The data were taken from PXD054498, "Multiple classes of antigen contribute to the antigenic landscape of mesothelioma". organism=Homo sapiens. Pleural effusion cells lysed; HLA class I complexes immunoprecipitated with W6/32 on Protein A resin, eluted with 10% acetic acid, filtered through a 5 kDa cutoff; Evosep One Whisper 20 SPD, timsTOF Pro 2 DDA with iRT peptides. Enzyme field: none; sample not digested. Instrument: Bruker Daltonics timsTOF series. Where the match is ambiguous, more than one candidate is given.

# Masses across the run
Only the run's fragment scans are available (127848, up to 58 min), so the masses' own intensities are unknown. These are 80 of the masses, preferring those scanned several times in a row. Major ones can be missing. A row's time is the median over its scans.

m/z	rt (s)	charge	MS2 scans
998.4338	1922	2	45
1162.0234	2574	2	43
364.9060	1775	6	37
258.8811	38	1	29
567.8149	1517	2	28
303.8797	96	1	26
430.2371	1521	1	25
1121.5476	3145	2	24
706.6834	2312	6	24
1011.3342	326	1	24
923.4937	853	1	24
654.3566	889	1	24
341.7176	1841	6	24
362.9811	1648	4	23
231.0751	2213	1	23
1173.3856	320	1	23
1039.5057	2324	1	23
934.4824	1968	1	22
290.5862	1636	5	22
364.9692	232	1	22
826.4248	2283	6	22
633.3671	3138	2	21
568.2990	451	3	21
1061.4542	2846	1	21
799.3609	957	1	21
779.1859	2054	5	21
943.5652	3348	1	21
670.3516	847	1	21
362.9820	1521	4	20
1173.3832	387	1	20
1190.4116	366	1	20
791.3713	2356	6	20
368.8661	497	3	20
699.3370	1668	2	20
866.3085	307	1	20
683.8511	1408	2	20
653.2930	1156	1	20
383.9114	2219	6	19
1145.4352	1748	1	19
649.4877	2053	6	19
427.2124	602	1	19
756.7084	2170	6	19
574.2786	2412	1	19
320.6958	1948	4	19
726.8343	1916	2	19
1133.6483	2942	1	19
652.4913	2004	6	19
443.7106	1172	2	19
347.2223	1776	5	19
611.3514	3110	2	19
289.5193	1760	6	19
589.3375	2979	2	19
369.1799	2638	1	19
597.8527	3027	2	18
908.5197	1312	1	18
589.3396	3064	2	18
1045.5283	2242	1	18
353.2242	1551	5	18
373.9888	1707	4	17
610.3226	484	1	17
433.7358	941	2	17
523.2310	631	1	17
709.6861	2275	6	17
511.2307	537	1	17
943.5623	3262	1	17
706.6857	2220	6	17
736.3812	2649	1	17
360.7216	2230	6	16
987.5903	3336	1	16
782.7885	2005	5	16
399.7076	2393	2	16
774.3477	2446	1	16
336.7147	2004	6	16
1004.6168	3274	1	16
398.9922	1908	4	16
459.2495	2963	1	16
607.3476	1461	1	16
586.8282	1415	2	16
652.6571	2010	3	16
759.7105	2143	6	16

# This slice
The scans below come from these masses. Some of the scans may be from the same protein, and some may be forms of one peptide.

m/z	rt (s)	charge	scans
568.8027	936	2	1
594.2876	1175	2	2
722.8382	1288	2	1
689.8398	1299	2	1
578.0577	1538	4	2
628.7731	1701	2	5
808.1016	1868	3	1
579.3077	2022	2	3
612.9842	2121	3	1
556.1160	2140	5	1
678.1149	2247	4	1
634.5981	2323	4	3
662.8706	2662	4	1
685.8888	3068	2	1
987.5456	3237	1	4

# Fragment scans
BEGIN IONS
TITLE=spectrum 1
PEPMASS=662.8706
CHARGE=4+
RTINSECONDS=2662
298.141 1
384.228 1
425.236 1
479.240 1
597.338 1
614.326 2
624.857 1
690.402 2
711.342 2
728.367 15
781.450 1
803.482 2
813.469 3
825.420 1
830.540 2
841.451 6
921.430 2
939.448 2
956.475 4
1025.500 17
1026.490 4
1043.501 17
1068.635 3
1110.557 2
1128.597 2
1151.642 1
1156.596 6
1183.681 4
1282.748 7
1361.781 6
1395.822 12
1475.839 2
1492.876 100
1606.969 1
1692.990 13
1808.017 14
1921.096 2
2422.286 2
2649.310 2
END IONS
Explained peaks: 830.540 y(7), 1068.635 y(9), 1183.681 y(10), 1282.748 y(11), 1395.822 y(12), 1492.876 y(13), 803.482 y(14)²⁺, 1692.990 y(15), 1808.017 y(16), 1921.096 y(17), 384.228 b(3), 614.326 b(5), 728.367 b(6), 841.451 b(7), 956.475 b(8), 1043.501 b(9), 1156.596 b(10), 1475.839 y(13)-NH3, 711.342 b(6)-NH3, 939.448 b(8)-NH3, 1025.500 b(9)-H2O, 1026.490 b(9)-NH3, 1128.597 a(10), 425.236 int PLVD
Sequence: NLRETNLDSLPLVDTHSKRTLLI
Certainty: 0.99
Next best: -
From: Vimentin (VIM, P08670)

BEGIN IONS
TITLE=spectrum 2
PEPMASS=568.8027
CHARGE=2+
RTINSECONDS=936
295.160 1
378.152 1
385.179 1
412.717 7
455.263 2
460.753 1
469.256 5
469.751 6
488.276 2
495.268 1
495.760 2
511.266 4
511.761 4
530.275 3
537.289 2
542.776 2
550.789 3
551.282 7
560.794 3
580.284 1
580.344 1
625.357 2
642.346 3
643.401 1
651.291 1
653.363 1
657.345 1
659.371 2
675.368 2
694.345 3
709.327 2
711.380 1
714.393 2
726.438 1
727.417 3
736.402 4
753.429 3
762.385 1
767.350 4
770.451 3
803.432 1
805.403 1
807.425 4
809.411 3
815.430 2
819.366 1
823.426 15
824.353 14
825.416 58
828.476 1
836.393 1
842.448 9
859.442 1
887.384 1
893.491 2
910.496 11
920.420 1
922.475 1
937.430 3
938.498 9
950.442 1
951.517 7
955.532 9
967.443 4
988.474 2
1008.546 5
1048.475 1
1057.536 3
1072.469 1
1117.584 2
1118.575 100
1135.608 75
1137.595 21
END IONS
Explained peaks: 295.160 y(2), 580.284 y(5), 736.402 y(6), 823.426 y(7), 951.517 y(8), 1008.546 y(9), 727.417 b(7), 842.448 b(8), 955.532 b(9), 805.403 y(7)-H2O, 495.760 y(9)-H2O²⁺, 653.363 b(6)-NH3, 825.416 b(8)-NH3, 412.717 b(8)-H2O²⁺, 938.498 b(9)-NH3, 469.256 b(9)-H2O²⁺, 469.751 b(9)-NH3²⁺
Sequence: QGKSRLGDLY
Certainty: 0.99
Next best: -
From: Vimentin (VIM, P08670)

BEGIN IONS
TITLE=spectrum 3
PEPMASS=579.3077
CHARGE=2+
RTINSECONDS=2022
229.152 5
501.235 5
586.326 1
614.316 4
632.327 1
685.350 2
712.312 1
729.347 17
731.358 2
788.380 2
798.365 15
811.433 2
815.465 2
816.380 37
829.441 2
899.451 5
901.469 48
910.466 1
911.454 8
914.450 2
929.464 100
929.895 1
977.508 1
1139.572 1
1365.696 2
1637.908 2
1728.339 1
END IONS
Explained peaks: 229.152 y(2), 501.235 b(4), 614.316 b(5), 729.347 b(6), 816.380 b(7), 929.464 b(8), 712.312 b(6)-NH3, 798.365 b(7)-H2O, 911.454 b(8)-H2O, 586.326 a(5), 788.380 a(7), 901.469 a(8)
Sequence: RETNLDSLPL
Certainty: 0.99
Next best: -
From: Vimentin (VIM, P08670)

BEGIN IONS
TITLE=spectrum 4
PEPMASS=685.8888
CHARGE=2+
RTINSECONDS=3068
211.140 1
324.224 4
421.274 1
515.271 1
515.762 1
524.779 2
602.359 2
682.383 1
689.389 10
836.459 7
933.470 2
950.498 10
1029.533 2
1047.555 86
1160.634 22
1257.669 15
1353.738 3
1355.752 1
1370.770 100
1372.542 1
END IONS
Explained peaks: 602.359 y(5), 689.389 y(6), 836.459 y(7), 950.498 y(8), 1047.555 y(9), 1160.634 y(10), 1257.669 y(11), 211.140 b(2), 324.224 b(3), 421.274 b(4), 682.383 b(6), 933.470 y(8)-NH3, 1029.533 y(9)-H2O, 515.271 y(9)-H2O²⁺, 515.762 y(9)-NH3²⁺, 1370.770 prec
Sequence: LPLPNFSSLNLR
Certainty: 0.99
Next best: -
From: Vimentin (VIM, P08670)

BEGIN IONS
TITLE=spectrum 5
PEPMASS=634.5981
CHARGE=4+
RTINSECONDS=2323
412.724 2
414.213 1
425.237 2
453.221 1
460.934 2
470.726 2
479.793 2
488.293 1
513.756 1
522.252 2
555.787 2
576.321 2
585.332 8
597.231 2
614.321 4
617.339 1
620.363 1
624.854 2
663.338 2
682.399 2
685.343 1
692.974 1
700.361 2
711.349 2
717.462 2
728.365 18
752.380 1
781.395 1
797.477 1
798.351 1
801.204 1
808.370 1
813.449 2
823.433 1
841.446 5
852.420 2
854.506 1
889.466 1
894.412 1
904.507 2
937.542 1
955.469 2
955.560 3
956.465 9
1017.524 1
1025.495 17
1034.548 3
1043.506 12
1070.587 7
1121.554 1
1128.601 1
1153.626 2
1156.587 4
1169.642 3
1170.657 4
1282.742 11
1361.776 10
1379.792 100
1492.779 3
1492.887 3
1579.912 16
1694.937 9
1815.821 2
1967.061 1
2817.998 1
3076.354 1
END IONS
Against scan 1, the neutral mass is about 113.09 Da lighter. Recurring here: that scan's b(5), b(6), b(7), b(8), b(9) and b(10). Moved by the same mass: that scan's y(7) to 717.462 (y(6) here), y(9) to 955.560 (y(8) here), y(10) to 1070.587 (y(9) here), y(11) to 1169.642 (y(10) here), y(12) to 1282.742 (y(11) here).
Explained peaks: 717.462 y(6), 854.506 y(7), 955.560 y(8), 1070.587 y(9), 1169.642 y(10), 585.332 y(10)²⁺, 1282.742 y(11), 1379.792 y(12), 1492.887 y(13), 1579.912 y(14), 1694.937 y(15), 904.507 y(16)²⁺, 614.321 b(5), 728.365 b(6), 841.446 b(7), 956.465 b(8), 1043.506 b(9), 522.252 b(9)²⁺, 1156.587 b(10), 1017.524 b(18)²⁺, 937.542 y(8)-H2O, 576.321 y(10)-H2O²⁺, 1361.776 y(12)-H2O, 711.349 b(6)-NH3, 823.433 b(7)-H2O, 1025.495 b(9)-H2O, 700.361 a(6), 813.449 a(7), 1128.601 a(10), 425.237 int PLVD, 663.338 int PLVDTH, 1170.657 y(10) M+1
Sequence: NLRETNLDSLPLVDTHSKRTLL
Certainty: 0.99
Next best: -
From: Vimentin (VIM, P08670)

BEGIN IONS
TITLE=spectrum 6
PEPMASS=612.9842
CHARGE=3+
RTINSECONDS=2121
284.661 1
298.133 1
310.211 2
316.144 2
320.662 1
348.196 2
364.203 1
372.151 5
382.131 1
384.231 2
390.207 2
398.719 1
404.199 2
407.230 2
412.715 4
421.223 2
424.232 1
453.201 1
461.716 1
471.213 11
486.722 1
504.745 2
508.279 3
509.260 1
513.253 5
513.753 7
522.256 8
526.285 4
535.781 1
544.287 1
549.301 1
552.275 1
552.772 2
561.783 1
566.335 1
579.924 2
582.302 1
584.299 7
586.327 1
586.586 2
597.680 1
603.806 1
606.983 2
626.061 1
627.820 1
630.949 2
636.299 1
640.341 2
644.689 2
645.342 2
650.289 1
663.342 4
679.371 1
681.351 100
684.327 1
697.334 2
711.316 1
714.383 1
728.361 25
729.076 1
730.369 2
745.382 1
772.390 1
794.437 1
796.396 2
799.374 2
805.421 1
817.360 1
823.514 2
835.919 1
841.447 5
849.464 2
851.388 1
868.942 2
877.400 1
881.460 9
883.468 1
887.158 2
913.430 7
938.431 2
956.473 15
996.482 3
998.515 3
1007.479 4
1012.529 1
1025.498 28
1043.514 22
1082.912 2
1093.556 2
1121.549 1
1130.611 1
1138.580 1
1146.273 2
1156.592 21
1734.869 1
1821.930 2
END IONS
Relative to scan 5, the neutral mass is about 698.43 Da lighter. The peaks in common include that scan's b(6), b(7), b(8), b(9), b(9)²⁺ and b(10). Shifted by that mass: that scan's y(9) to 372.151 (y(3) here), y(10) to 471.213 (y(4) here), y(11) to 584.299 (y(5) here), y(12) to 681.351 (y(6) here), y(13) to 794.437 (y(7) here).
Explained peaks: 372.151 y(3), 471.213 y(4), 584.299 y(5), 681.351 y(6), 794.437 y(7), 881.460 y(8), 996.482 y(9), 805.421 y(14)²⁺, 384.231 b(3), 728.361 b(6), 841.447 b(7), 421.223 b(7)²⁺, 956.473 b(8), 1043.514 b(9), 522.256 b(9)²⁺, 1156.592 b(10), 453.201 y(4)-H2O, 663.342 y(6)-H2O, 603.806 y(11)-NH3²⁺, 796.396 y(14)-H2O²⁺, 412.715 b(7)-NH3²⁺, 1025.498 b(9)-H2O, 513.253 b(9)-H2O²⁺, 513.753 b(9)-NH3²⁺, 1138.580 b(10)-H2O, 606.983 prec-H2O³⁺, 298.133 int LDS-H2O, 310.211 int PLV, 316.144 int LDS, 526.285 int PLVDT
Sequence: NLRETNLDSLPLVDTH
Certainty: 0.99
Next best: -
From: Vimentin (VIM, P08670)

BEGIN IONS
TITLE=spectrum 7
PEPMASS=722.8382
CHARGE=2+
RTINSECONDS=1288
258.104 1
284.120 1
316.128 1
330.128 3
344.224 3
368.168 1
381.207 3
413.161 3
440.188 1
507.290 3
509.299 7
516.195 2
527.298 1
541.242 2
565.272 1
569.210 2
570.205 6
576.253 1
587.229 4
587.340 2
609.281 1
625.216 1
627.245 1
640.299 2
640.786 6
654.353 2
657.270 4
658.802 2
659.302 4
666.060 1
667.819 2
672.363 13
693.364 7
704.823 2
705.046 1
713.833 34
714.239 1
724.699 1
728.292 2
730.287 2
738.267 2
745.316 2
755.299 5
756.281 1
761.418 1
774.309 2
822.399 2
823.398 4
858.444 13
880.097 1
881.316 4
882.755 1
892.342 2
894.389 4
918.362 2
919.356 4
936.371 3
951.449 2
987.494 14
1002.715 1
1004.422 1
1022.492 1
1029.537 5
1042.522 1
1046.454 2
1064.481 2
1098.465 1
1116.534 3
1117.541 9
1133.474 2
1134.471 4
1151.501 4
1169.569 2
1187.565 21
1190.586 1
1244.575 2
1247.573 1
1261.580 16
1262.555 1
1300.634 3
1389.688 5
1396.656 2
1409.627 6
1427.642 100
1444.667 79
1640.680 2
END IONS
Explained peaks: 381.207 y(3), 509.299 y(4), 672.363 y(5), 858.444 y(6), 987.494 y(7), 1116.534 y(8), 1187.565 y(9), 658.802 y(10)²⁺, 258.104 b(2), 587.229 b(5), 936.371 b(7), 1064.481 b(8), 1151.501 b(9), 576.253 b(9)²⁺, 640.299 b(10)²⁺, 654.353 y(5)-H2O, 1169.569 y(9)-H2O, 440.188 b(4)-H2O, 569.210 b(5)-H2O, 570.205 b(5)-NH3, 755.299 b(6)-H2O, 756.281 b(6)-NH3, 918.362 b(7)-H2O, 919.356 b(7)-NH3, 1046.454 b(8)-H2O, 1133.474 b(9)-H2O, 1134.471 b(9)-NH3, 1261.580 b(10)-H2O, 1262.555 b(10)-NH3, 713.833 prec-H2O²⁺, 1444.667 prec, 330.128 int EAE, 344.224 int KSK, 507.290 int YKSK, 565.272 int WYKS
Sequence: QEAEEWYKSKF
Certainty: 0.99
Next best: -
From: Vimentin (VIM, P08670)

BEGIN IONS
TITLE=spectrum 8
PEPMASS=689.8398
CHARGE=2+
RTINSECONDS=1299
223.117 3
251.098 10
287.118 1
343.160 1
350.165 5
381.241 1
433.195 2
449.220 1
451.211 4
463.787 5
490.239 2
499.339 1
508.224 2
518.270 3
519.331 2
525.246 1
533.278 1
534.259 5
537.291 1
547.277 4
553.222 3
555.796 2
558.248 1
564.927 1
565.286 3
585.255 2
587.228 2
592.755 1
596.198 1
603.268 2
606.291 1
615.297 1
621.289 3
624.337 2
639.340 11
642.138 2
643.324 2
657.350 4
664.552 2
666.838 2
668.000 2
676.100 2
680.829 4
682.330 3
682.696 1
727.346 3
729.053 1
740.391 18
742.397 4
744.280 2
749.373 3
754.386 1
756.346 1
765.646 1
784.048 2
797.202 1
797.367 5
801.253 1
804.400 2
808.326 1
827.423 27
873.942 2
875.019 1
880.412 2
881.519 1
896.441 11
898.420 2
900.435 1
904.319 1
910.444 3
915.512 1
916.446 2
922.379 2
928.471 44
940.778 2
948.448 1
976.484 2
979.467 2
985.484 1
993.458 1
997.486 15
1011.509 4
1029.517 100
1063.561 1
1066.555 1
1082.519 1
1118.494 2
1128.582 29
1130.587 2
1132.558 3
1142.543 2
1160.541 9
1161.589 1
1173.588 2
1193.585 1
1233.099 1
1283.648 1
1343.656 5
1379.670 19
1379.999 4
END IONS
Explained peaks: 639.340 y(5), 740.391 y(6), 827.423 y(7), 928.471 y(8), 1029.517 y(9), 1128.582 y(10), 251.098 b(2), 350.165 b(3), 451.211 b(4), 896.441 b(8), 997.486 b(9), 1160.541 b(10), 910.444 y(8)-H2O, 1011.509 y(9)-H2O, 555.796 y(10)-H2O²⁺, 433.195 b(4)-H2O, 534.259 b(5)-H2O, 621.289 b(6)-H2O, 979.467 b(9)-H2O, 490.239 b(9)-H2O²⁺, 1142.543 b(10)-H2O, 615.297 b(11)-H2O²⁺, 1132.558 a(10), 680.829 prec-H2O²⁺
Sequence: SYVTTSTRTYSL
Certainty: 0.99
Next best: -
From: Vimentin (VIM, P08670)

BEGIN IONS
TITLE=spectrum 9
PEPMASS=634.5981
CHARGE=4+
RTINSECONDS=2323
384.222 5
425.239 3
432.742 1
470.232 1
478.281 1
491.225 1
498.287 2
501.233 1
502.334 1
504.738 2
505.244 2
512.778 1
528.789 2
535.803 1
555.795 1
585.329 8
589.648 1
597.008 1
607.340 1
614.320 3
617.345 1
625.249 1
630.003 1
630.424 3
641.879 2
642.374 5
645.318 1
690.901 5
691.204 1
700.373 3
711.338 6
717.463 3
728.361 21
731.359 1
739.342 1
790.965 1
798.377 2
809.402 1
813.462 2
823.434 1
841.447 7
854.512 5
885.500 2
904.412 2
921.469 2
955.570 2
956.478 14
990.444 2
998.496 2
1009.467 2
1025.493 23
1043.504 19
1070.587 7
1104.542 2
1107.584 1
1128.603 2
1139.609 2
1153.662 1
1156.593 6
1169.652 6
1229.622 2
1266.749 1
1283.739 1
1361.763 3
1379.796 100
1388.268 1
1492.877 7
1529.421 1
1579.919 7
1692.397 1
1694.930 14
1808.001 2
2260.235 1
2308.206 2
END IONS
Same precursor as scan 5 and at about the same time. The peaks in common include scan 5's y(8), y(9), y(10), y(10)²⁺, y(12), y(13), y(14) and y(15).
Explained peaks: 502.334 y(4), 630.424 y(5), 717.463 y(6), 854.512 y(7), 955.570 y(8), 478.281 y(8)²⁺, 1070.587 y(9), 535.803 y(9)²⁺, 1169.652 y(10), 585.329 y(10)²⁺, 641.879 y(11)²⁺, 1379.796 y(12), 1492.877 y(13), 498.287 y(13)³⁺, 1579.919 y(14), 1694.930 y(15), 1808.001 y(16), 2308.206 y(20), 384.222 b(3), 614.320 b(5), 728.361 b(6), 841.447 b(7), 956.478 b(8), 1043.504 b(9), 1156.593 b(10), 1361.763 y(12)-H2O, 711.338 b(6)-NH3, 823.434 b(7)-H2O, 470.232 b(8)-NH3²⁺, 1025.493 b(9)-H2O, 700.373 a(6), 813.462 a(7), 1128.603 a(10), 425.239 int PLVD, 501.233 int RETN
Sequence: NLRETNLDSLPLVDTHSKRTLL
Certainty: 0.99
Next best: -
From: Vimentin (VIM, P08670)

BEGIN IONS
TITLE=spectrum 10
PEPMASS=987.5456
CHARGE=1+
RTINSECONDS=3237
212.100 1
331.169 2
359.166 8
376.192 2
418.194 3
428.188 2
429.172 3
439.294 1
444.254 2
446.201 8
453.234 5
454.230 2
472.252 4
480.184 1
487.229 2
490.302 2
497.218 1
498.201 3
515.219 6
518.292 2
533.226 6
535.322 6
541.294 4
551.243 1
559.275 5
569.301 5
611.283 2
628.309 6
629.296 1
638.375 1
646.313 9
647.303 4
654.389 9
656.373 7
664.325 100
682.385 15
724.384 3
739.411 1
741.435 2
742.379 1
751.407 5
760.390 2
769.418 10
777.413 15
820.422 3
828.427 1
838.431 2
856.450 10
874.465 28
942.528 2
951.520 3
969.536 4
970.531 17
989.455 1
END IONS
Against scan 4, this peptide measures about 383.22 Da lighter. The peaks in common include scan 4's b(6). Moved by the same mass: that scan's y(7) to 453.234 (y(4) here), y(9) to 664.325 (y(6) here), y(10) to 777.413 (y(7) here).
Explained peaks: 453.234 y(4), 664.325 y(6), 777.413 y(7), 874.465 y(8), 535.322 b(5), 682.385 b(6), 769.418 b(7), 856.450 b(8), 646.313 y(6)-H2O, 647.303 y(6)-NH3, 760.390 y(7)-NH3, 518.292 b(5)-NH3, 751.407 b(7)-H2O, 838.431 b(8)-H2O, 654.389 a(6), 741.435 a(7), 969.536 prec-H2O, 970.531 prec-NH3, 212.100 int PN, 359.166 int PNF, 446.201 int PNFS, 472.252 int LPNF, 533.226 int PNFSS, 569.301 int PLPNF, 454.230 y(4) M+1
Sequence: LPLPNFSSL
Certainty: 0.99
Next best: -
From: Vimentin (VIM, P08670)

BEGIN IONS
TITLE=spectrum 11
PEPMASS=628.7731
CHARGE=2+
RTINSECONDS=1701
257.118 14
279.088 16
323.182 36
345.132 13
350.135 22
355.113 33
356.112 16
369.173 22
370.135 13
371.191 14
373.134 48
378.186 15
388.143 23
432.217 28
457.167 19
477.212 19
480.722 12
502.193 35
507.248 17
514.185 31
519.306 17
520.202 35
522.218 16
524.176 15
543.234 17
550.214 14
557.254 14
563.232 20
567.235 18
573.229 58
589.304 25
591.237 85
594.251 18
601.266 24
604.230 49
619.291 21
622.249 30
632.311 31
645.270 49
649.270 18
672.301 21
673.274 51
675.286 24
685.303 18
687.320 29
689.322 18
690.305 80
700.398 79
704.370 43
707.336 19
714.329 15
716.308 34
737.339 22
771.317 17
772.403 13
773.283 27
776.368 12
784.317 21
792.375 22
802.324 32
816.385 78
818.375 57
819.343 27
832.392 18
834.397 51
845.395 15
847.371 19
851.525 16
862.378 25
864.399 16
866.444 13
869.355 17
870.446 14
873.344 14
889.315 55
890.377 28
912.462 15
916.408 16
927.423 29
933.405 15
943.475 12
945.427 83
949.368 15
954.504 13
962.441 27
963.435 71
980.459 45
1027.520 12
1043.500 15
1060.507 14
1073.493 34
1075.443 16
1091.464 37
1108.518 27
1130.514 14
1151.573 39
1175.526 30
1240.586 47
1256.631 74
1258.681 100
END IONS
Explained peaks: 567.235 y(5), 737.339 y(7), 373.134 b(3), 520.202 b(4), 591.237 b(5), 690.305 b(6), 819.343 b(7), 890.377 b(8), 1075.443 b(10), 279.088 y(2)-NH3, 350.135 y(3)-NH3, 550.214 y(5)-NH3, 649.270 y(6)-NH3, 980.459 y(9)-H2O, 355.113 b(3)-H2O, 356.112 b(3)-NH3, 502.193 b(4)-H2O, 573.229 b(5)-H2O, 672.301 b(6)-H2O, 673.274 b(6)-NH3, 802.324 b(7)-NH3, 873.344 b(8)-NH3, 345.132 a(3), 563.232 a(5), 862.378 a(8), 257.118 int AAN, 371.191 int AVEA, 432.217 int NFAV
Sequence: EENFAVEAANY
Certainty: 0.99
Next best: -
From: Vimentin (VIM, P08670)

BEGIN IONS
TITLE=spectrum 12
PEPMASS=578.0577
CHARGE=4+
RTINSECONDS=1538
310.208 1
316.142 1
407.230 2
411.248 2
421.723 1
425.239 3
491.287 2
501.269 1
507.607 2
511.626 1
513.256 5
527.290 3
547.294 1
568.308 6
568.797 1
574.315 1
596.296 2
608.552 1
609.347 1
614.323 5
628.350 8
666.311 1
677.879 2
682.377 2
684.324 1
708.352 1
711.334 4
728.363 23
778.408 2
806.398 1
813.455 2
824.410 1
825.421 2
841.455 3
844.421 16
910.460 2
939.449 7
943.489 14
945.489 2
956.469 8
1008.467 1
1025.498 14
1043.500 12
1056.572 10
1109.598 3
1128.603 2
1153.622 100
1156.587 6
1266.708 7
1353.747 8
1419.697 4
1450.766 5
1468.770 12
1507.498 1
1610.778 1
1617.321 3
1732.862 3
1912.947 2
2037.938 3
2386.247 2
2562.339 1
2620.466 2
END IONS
Compared with scan 5, the neutral mass is about 226.16 Da lighter. The peaks in common include scan 5's b(5), b(6), b(7), b(8), b(9) and b(10). Shifted by that mass: scan 5's y(7) to 628.350 (y(5) here), y(9) to 844.421 (y(7) here), y(10) to 943.489 (y(8) here), y(11) to 1056.572 (y(9) here), y(12) to 1153.622 (y(10) here).
Explained peaks: 491.287 y(4), 628.350 y(5), 844.421 y(7), 943.489 y(8), 1056.572 y(9), 1153.622 y(10), 1266.708 y(11), 1353.747 y(12), 1468.770 y(13), 614.323 b(5), 728.363 b(6), 841.455 b(7), 956.469 b(8), 1043.500 b(9), 1156.587 b(10), 568.308 y(10)-H2O²⁺, 568.797 y(10)-NH3²⁺, 1450.766 y(13)-H2O, 711.334 b(6)-NH3, 824.410 b(7)-NH3, 939.449 b(8)-NH3, 1025.498 b(9)-H2O, 513.256 b(9)-H2O²⁺, 813.455 a(7), 1128.603 a(10), 310.208 int PLV, 425.239 int PLVD
Sequence: NLRETNLDSLPLVDTHSKRT
Certainty: 0.99
Next best: -
From: Vimentin (VIM, P08670)

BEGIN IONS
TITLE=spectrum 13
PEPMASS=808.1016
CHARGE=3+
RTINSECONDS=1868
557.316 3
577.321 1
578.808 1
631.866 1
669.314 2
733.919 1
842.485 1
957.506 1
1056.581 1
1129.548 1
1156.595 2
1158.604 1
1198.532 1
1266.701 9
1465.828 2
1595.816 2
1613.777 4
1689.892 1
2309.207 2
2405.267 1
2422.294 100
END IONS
Relative to scan 5, the neutral mass is about 113.08 Da lighter. Recurring here: scan 5's b(10). Shifted by that mass: that scan's y(8) to 842.485 (y(7) here), y(9) to 957.506 (y(8) here), y(10) to 1056.581 (y(9) here), y(12) to 1266.701 (y(11) here).
Explained peaks: 842.485 y(7), 957.506 y(8), 1056.581 y(9), 1266.701 y(11), 733.919 y(13)²⁺, 1156.595 b(10), 578.808 b(10)²⁺, 1465.828 b(13), 2422.294 prec
Sequence: NLRETNLDSLPLVDTHSKRTL
Certainty: 0.90
Next best: -
From: Vimentin (VIM, P08670)

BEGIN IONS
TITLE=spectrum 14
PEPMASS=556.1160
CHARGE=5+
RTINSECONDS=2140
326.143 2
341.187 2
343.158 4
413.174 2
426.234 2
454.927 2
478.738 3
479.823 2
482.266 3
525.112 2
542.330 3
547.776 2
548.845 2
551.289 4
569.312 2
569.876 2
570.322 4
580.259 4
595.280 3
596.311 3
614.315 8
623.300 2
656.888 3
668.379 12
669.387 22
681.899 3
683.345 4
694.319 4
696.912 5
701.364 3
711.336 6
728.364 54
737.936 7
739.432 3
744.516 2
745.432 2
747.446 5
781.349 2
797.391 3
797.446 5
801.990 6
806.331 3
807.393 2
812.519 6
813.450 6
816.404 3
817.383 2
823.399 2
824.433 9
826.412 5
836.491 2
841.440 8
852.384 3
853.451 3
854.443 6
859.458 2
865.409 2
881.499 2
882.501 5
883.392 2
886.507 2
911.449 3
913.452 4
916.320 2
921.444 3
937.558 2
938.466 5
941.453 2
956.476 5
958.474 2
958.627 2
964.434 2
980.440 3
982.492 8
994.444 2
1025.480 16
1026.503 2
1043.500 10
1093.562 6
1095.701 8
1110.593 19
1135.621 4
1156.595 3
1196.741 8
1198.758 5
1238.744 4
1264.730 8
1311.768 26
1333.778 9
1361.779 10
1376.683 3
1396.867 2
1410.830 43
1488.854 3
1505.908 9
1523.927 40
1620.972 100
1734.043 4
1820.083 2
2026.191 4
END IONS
Compared with scan 1, the neutral mass is about 128.09 Da heavier. Recurring here: that scan's b(5), b(6), b(7), b(8), b(9) and b(10). Shifted by that mass: scan 1's y(7) to 958.627 (y(8) here), y(9) to 1196.741 (y(10) here), y(10) to 1311.768 (y(11) here), y(11) to 1410.830 (y(12) here), y(12) to 1523.927 (y(13) here).
Explained peaks: 958.627 y(8), 479.823 y(8)²⁺, 1095.701 y(9), 1196.741 y(10), 1311.768 y(11), 1410.830 y(12), 1523.927 y(13), 1620.972 y(14), 1734.043 y(15), 614.315 b(5), 728.364 b(6), 841.440 b(7), 956.476 b(8), 478.738 b(8)²⁺, 1043.500 b(9), 1156.595 b(10), 696.912 y(12)-H2O²⁺, 1505.908 y(13)-H2O, 801.990 y(14)-H2O²⁺, 596.311 b(5)-H2O, 711.336 b(6)-NH3, 824.433 b(7)-NH3, 938.466 b(8)-H2O, 1025.480 b(9)-H2O, 1026.503 b(9)-NH3, 813.450 a(7), 326.143 int THS, 343.158 int NLD
Sequence: NLRETNLDSLPLVDTHSKRTLLIK
Certainty: 0.99
Next best: -
From: Vimentin (VIM, P08670)

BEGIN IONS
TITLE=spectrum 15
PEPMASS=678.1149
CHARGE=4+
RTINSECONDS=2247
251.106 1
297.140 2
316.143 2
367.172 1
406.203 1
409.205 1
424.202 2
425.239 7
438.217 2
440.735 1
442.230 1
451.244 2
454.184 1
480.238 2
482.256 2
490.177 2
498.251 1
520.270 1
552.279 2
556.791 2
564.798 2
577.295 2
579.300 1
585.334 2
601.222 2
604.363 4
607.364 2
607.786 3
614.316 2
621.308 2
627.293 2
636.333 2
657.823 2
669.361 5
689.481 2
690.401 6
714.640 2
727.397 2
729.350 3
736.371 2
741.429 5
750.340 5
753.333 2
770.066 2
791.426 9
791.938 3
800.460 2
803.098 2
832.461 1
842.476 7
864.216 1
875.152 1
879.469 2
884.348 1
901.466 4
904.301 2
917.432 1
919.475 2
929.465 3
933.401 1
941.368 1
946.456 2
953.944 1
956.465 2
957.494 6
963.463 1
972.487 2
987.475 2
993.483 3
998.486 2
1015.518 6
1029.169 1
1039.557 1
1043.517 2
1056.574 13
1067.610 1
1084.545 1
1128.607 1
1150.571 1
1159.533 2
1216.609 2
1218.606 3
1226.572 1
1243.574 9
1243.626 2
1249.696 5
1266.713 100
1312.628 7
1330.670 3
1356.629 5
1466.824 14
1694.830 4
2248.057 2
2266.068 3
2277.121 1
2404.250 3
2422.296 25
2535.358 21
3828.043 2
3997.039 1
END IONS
Compared with scan 13, the neutral mass is about 287.15 Da heavier. Shared peaks include that scan's y(7), y(8), y(9) and y(11).
Explained peaks: 604.363 y(5), 741.429 y(6), 842.476 y(7), 957.494 y(8), 1056.574 y(9), 585.334 y(10)²⁺, 1266.713 y(11), 690.401 y(12)²⁺, 1466.824 y(13), 791.426 y(14)²⁺, 770.066 y(20)³⁺, 2422.296 y(21), 2535.358 y(22), 901.466 b(8), 451.244 b(8)²⁺, 1015.518 b(9), 1128.607 b(10), 564.798 b(10)²⁺, 1243.626 b(11), 1330.670 b(12), 1039.557 y(9)-NH3, 520.270 y(9)-NH3²⁺, 1249.696 y(11)-NH3, 2404.250 y(21)-H2O, 498.251 b(5)-NH3, 442.230 b(8)-H2O²⁺, 998.486 b(9)-NH3, 1226.572 b(11)-NH3, 1312.628 b(12)-H2O, 316.143 int LDS, 425.239 int PLVD, 791.938 y(14)²⁺ M+1
Sequence: SSLNLRETNLDSLPLVDTHSKRTL
Certainty: 0.99
Next best: -
From: Vimentin (VIM, P08670)

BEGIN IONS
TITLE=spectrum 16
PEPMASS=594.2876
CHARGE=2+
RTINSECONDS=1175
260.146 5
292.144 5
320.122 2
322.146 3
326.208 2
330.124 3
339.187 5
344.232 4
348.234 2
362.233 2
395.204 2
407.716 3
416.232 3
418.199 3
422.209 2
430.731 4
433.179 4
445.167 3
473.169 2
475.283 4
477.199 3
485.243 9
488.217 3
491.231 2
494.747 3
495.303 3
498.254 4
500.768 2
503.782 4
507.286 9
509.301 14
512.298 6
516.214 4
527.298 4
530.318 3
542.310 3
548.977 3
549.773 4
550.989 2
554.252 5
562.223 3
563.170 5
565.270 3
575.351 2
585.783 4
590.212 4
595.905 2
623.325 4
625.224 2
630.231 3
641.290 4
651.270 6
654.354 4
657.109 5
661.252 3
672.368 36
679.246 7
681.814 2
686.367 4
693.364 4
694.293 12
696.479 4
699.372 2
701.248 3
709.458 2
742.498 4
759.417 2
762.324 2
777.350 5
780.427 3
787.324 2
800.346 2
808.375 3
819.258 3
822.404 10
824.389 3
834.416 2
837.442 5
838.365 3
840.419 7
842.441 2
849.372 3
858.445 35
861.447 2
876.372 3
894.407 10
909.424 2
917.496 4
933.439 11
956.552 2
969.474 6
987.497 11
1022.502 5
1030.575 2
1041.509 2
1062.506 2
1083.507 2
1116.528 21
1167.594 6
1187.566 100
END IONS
Relative to scan 7, the neutral mass is about 257.10 Da lighter. The peaks in common include scan 7's y(4), y(5), y(6), y(7) and y(8). Moved by the same mass: scan 7's b(5) to 330.124 (b(3) here), b(9) to 894.407 (b(7) here).
Explained peaks: 509.301 y(4), 672.368 y(5), 858.445 y(6), 987.497 y(7), 1116.528 y(8), 330.124 b(3), 516.214 b(4), 679.246 b(5), 894.407 b(7), 1022.502 b(8), 654.354 y(5)-H2O, 840.419 y(6)-H2O, 969.474 y(7)-H2O, 485.243 y(7)-H2O²⁺, 549.773 y(8)-H2O²⁺, 661.252 b(5)-H2O, 876.372 b(7)-H2O, 488.217 a(4), 651.270 a(5), 585.783 prec-NH3²⁺, 1187.566 prec, 344.232 int KSK, 445.167 int EEW, 507.286 int YKSK, 565.270 int WYKS
Sequence: AEEWYKSKF
Certainty: 0.99
Next best: -
From: Vimentin (VIM, P08670) (or a close relative)

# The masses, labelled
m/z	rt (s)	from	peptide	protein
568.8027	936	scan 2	QGKSRLGDLY	VIM
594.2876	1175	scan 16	AEEWYKSKF	VIM (or a close relative)
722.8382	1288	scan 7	QEAEEWYKSKF	VIM
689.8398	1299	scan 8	SYVTTSTRTYSL	VIM
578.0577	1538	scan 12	NLRETNLDSLPLVDTHSKRT	VIM
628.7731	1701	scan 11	EENFAVEAANY	VIM
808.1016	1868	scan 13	NLRETNLDSLPLVDTHSKRTL	VIM
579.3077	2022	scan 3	RETNLDSLPL	VIM
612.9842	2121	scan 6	NLRETNLDSLPLVDTH	VIM
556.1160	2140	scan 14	NLRETNLDSLPLVDTHSKRTLLIK	VIM
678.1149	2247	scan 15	SSLNLRETNLDSLPLVDTHSKRTL	VIM
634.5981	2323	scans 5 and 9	NLRETNLDSLPLVDTHSKRTLL	VIM
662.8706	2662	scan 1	NLRETNLDSLPLVDTHSKRTLLI	VIM
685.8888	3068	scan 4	LPLPNFSSLNLR	VIM
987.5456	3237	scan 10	LPLPNFSSL	VIM

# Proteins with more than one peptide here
- Scans 1, 2, 3, 4, 5, 6, 7, 8, 9, 10, 11, 12, 13, 14, 15 and 16: 15 peptides of Vimentin (VIM, P08670). These scans cover residues 29-40, 141-150, 285-295, 348-358 and 413-445 of its 466 residues. 1 of the peptides could also come from a close relative.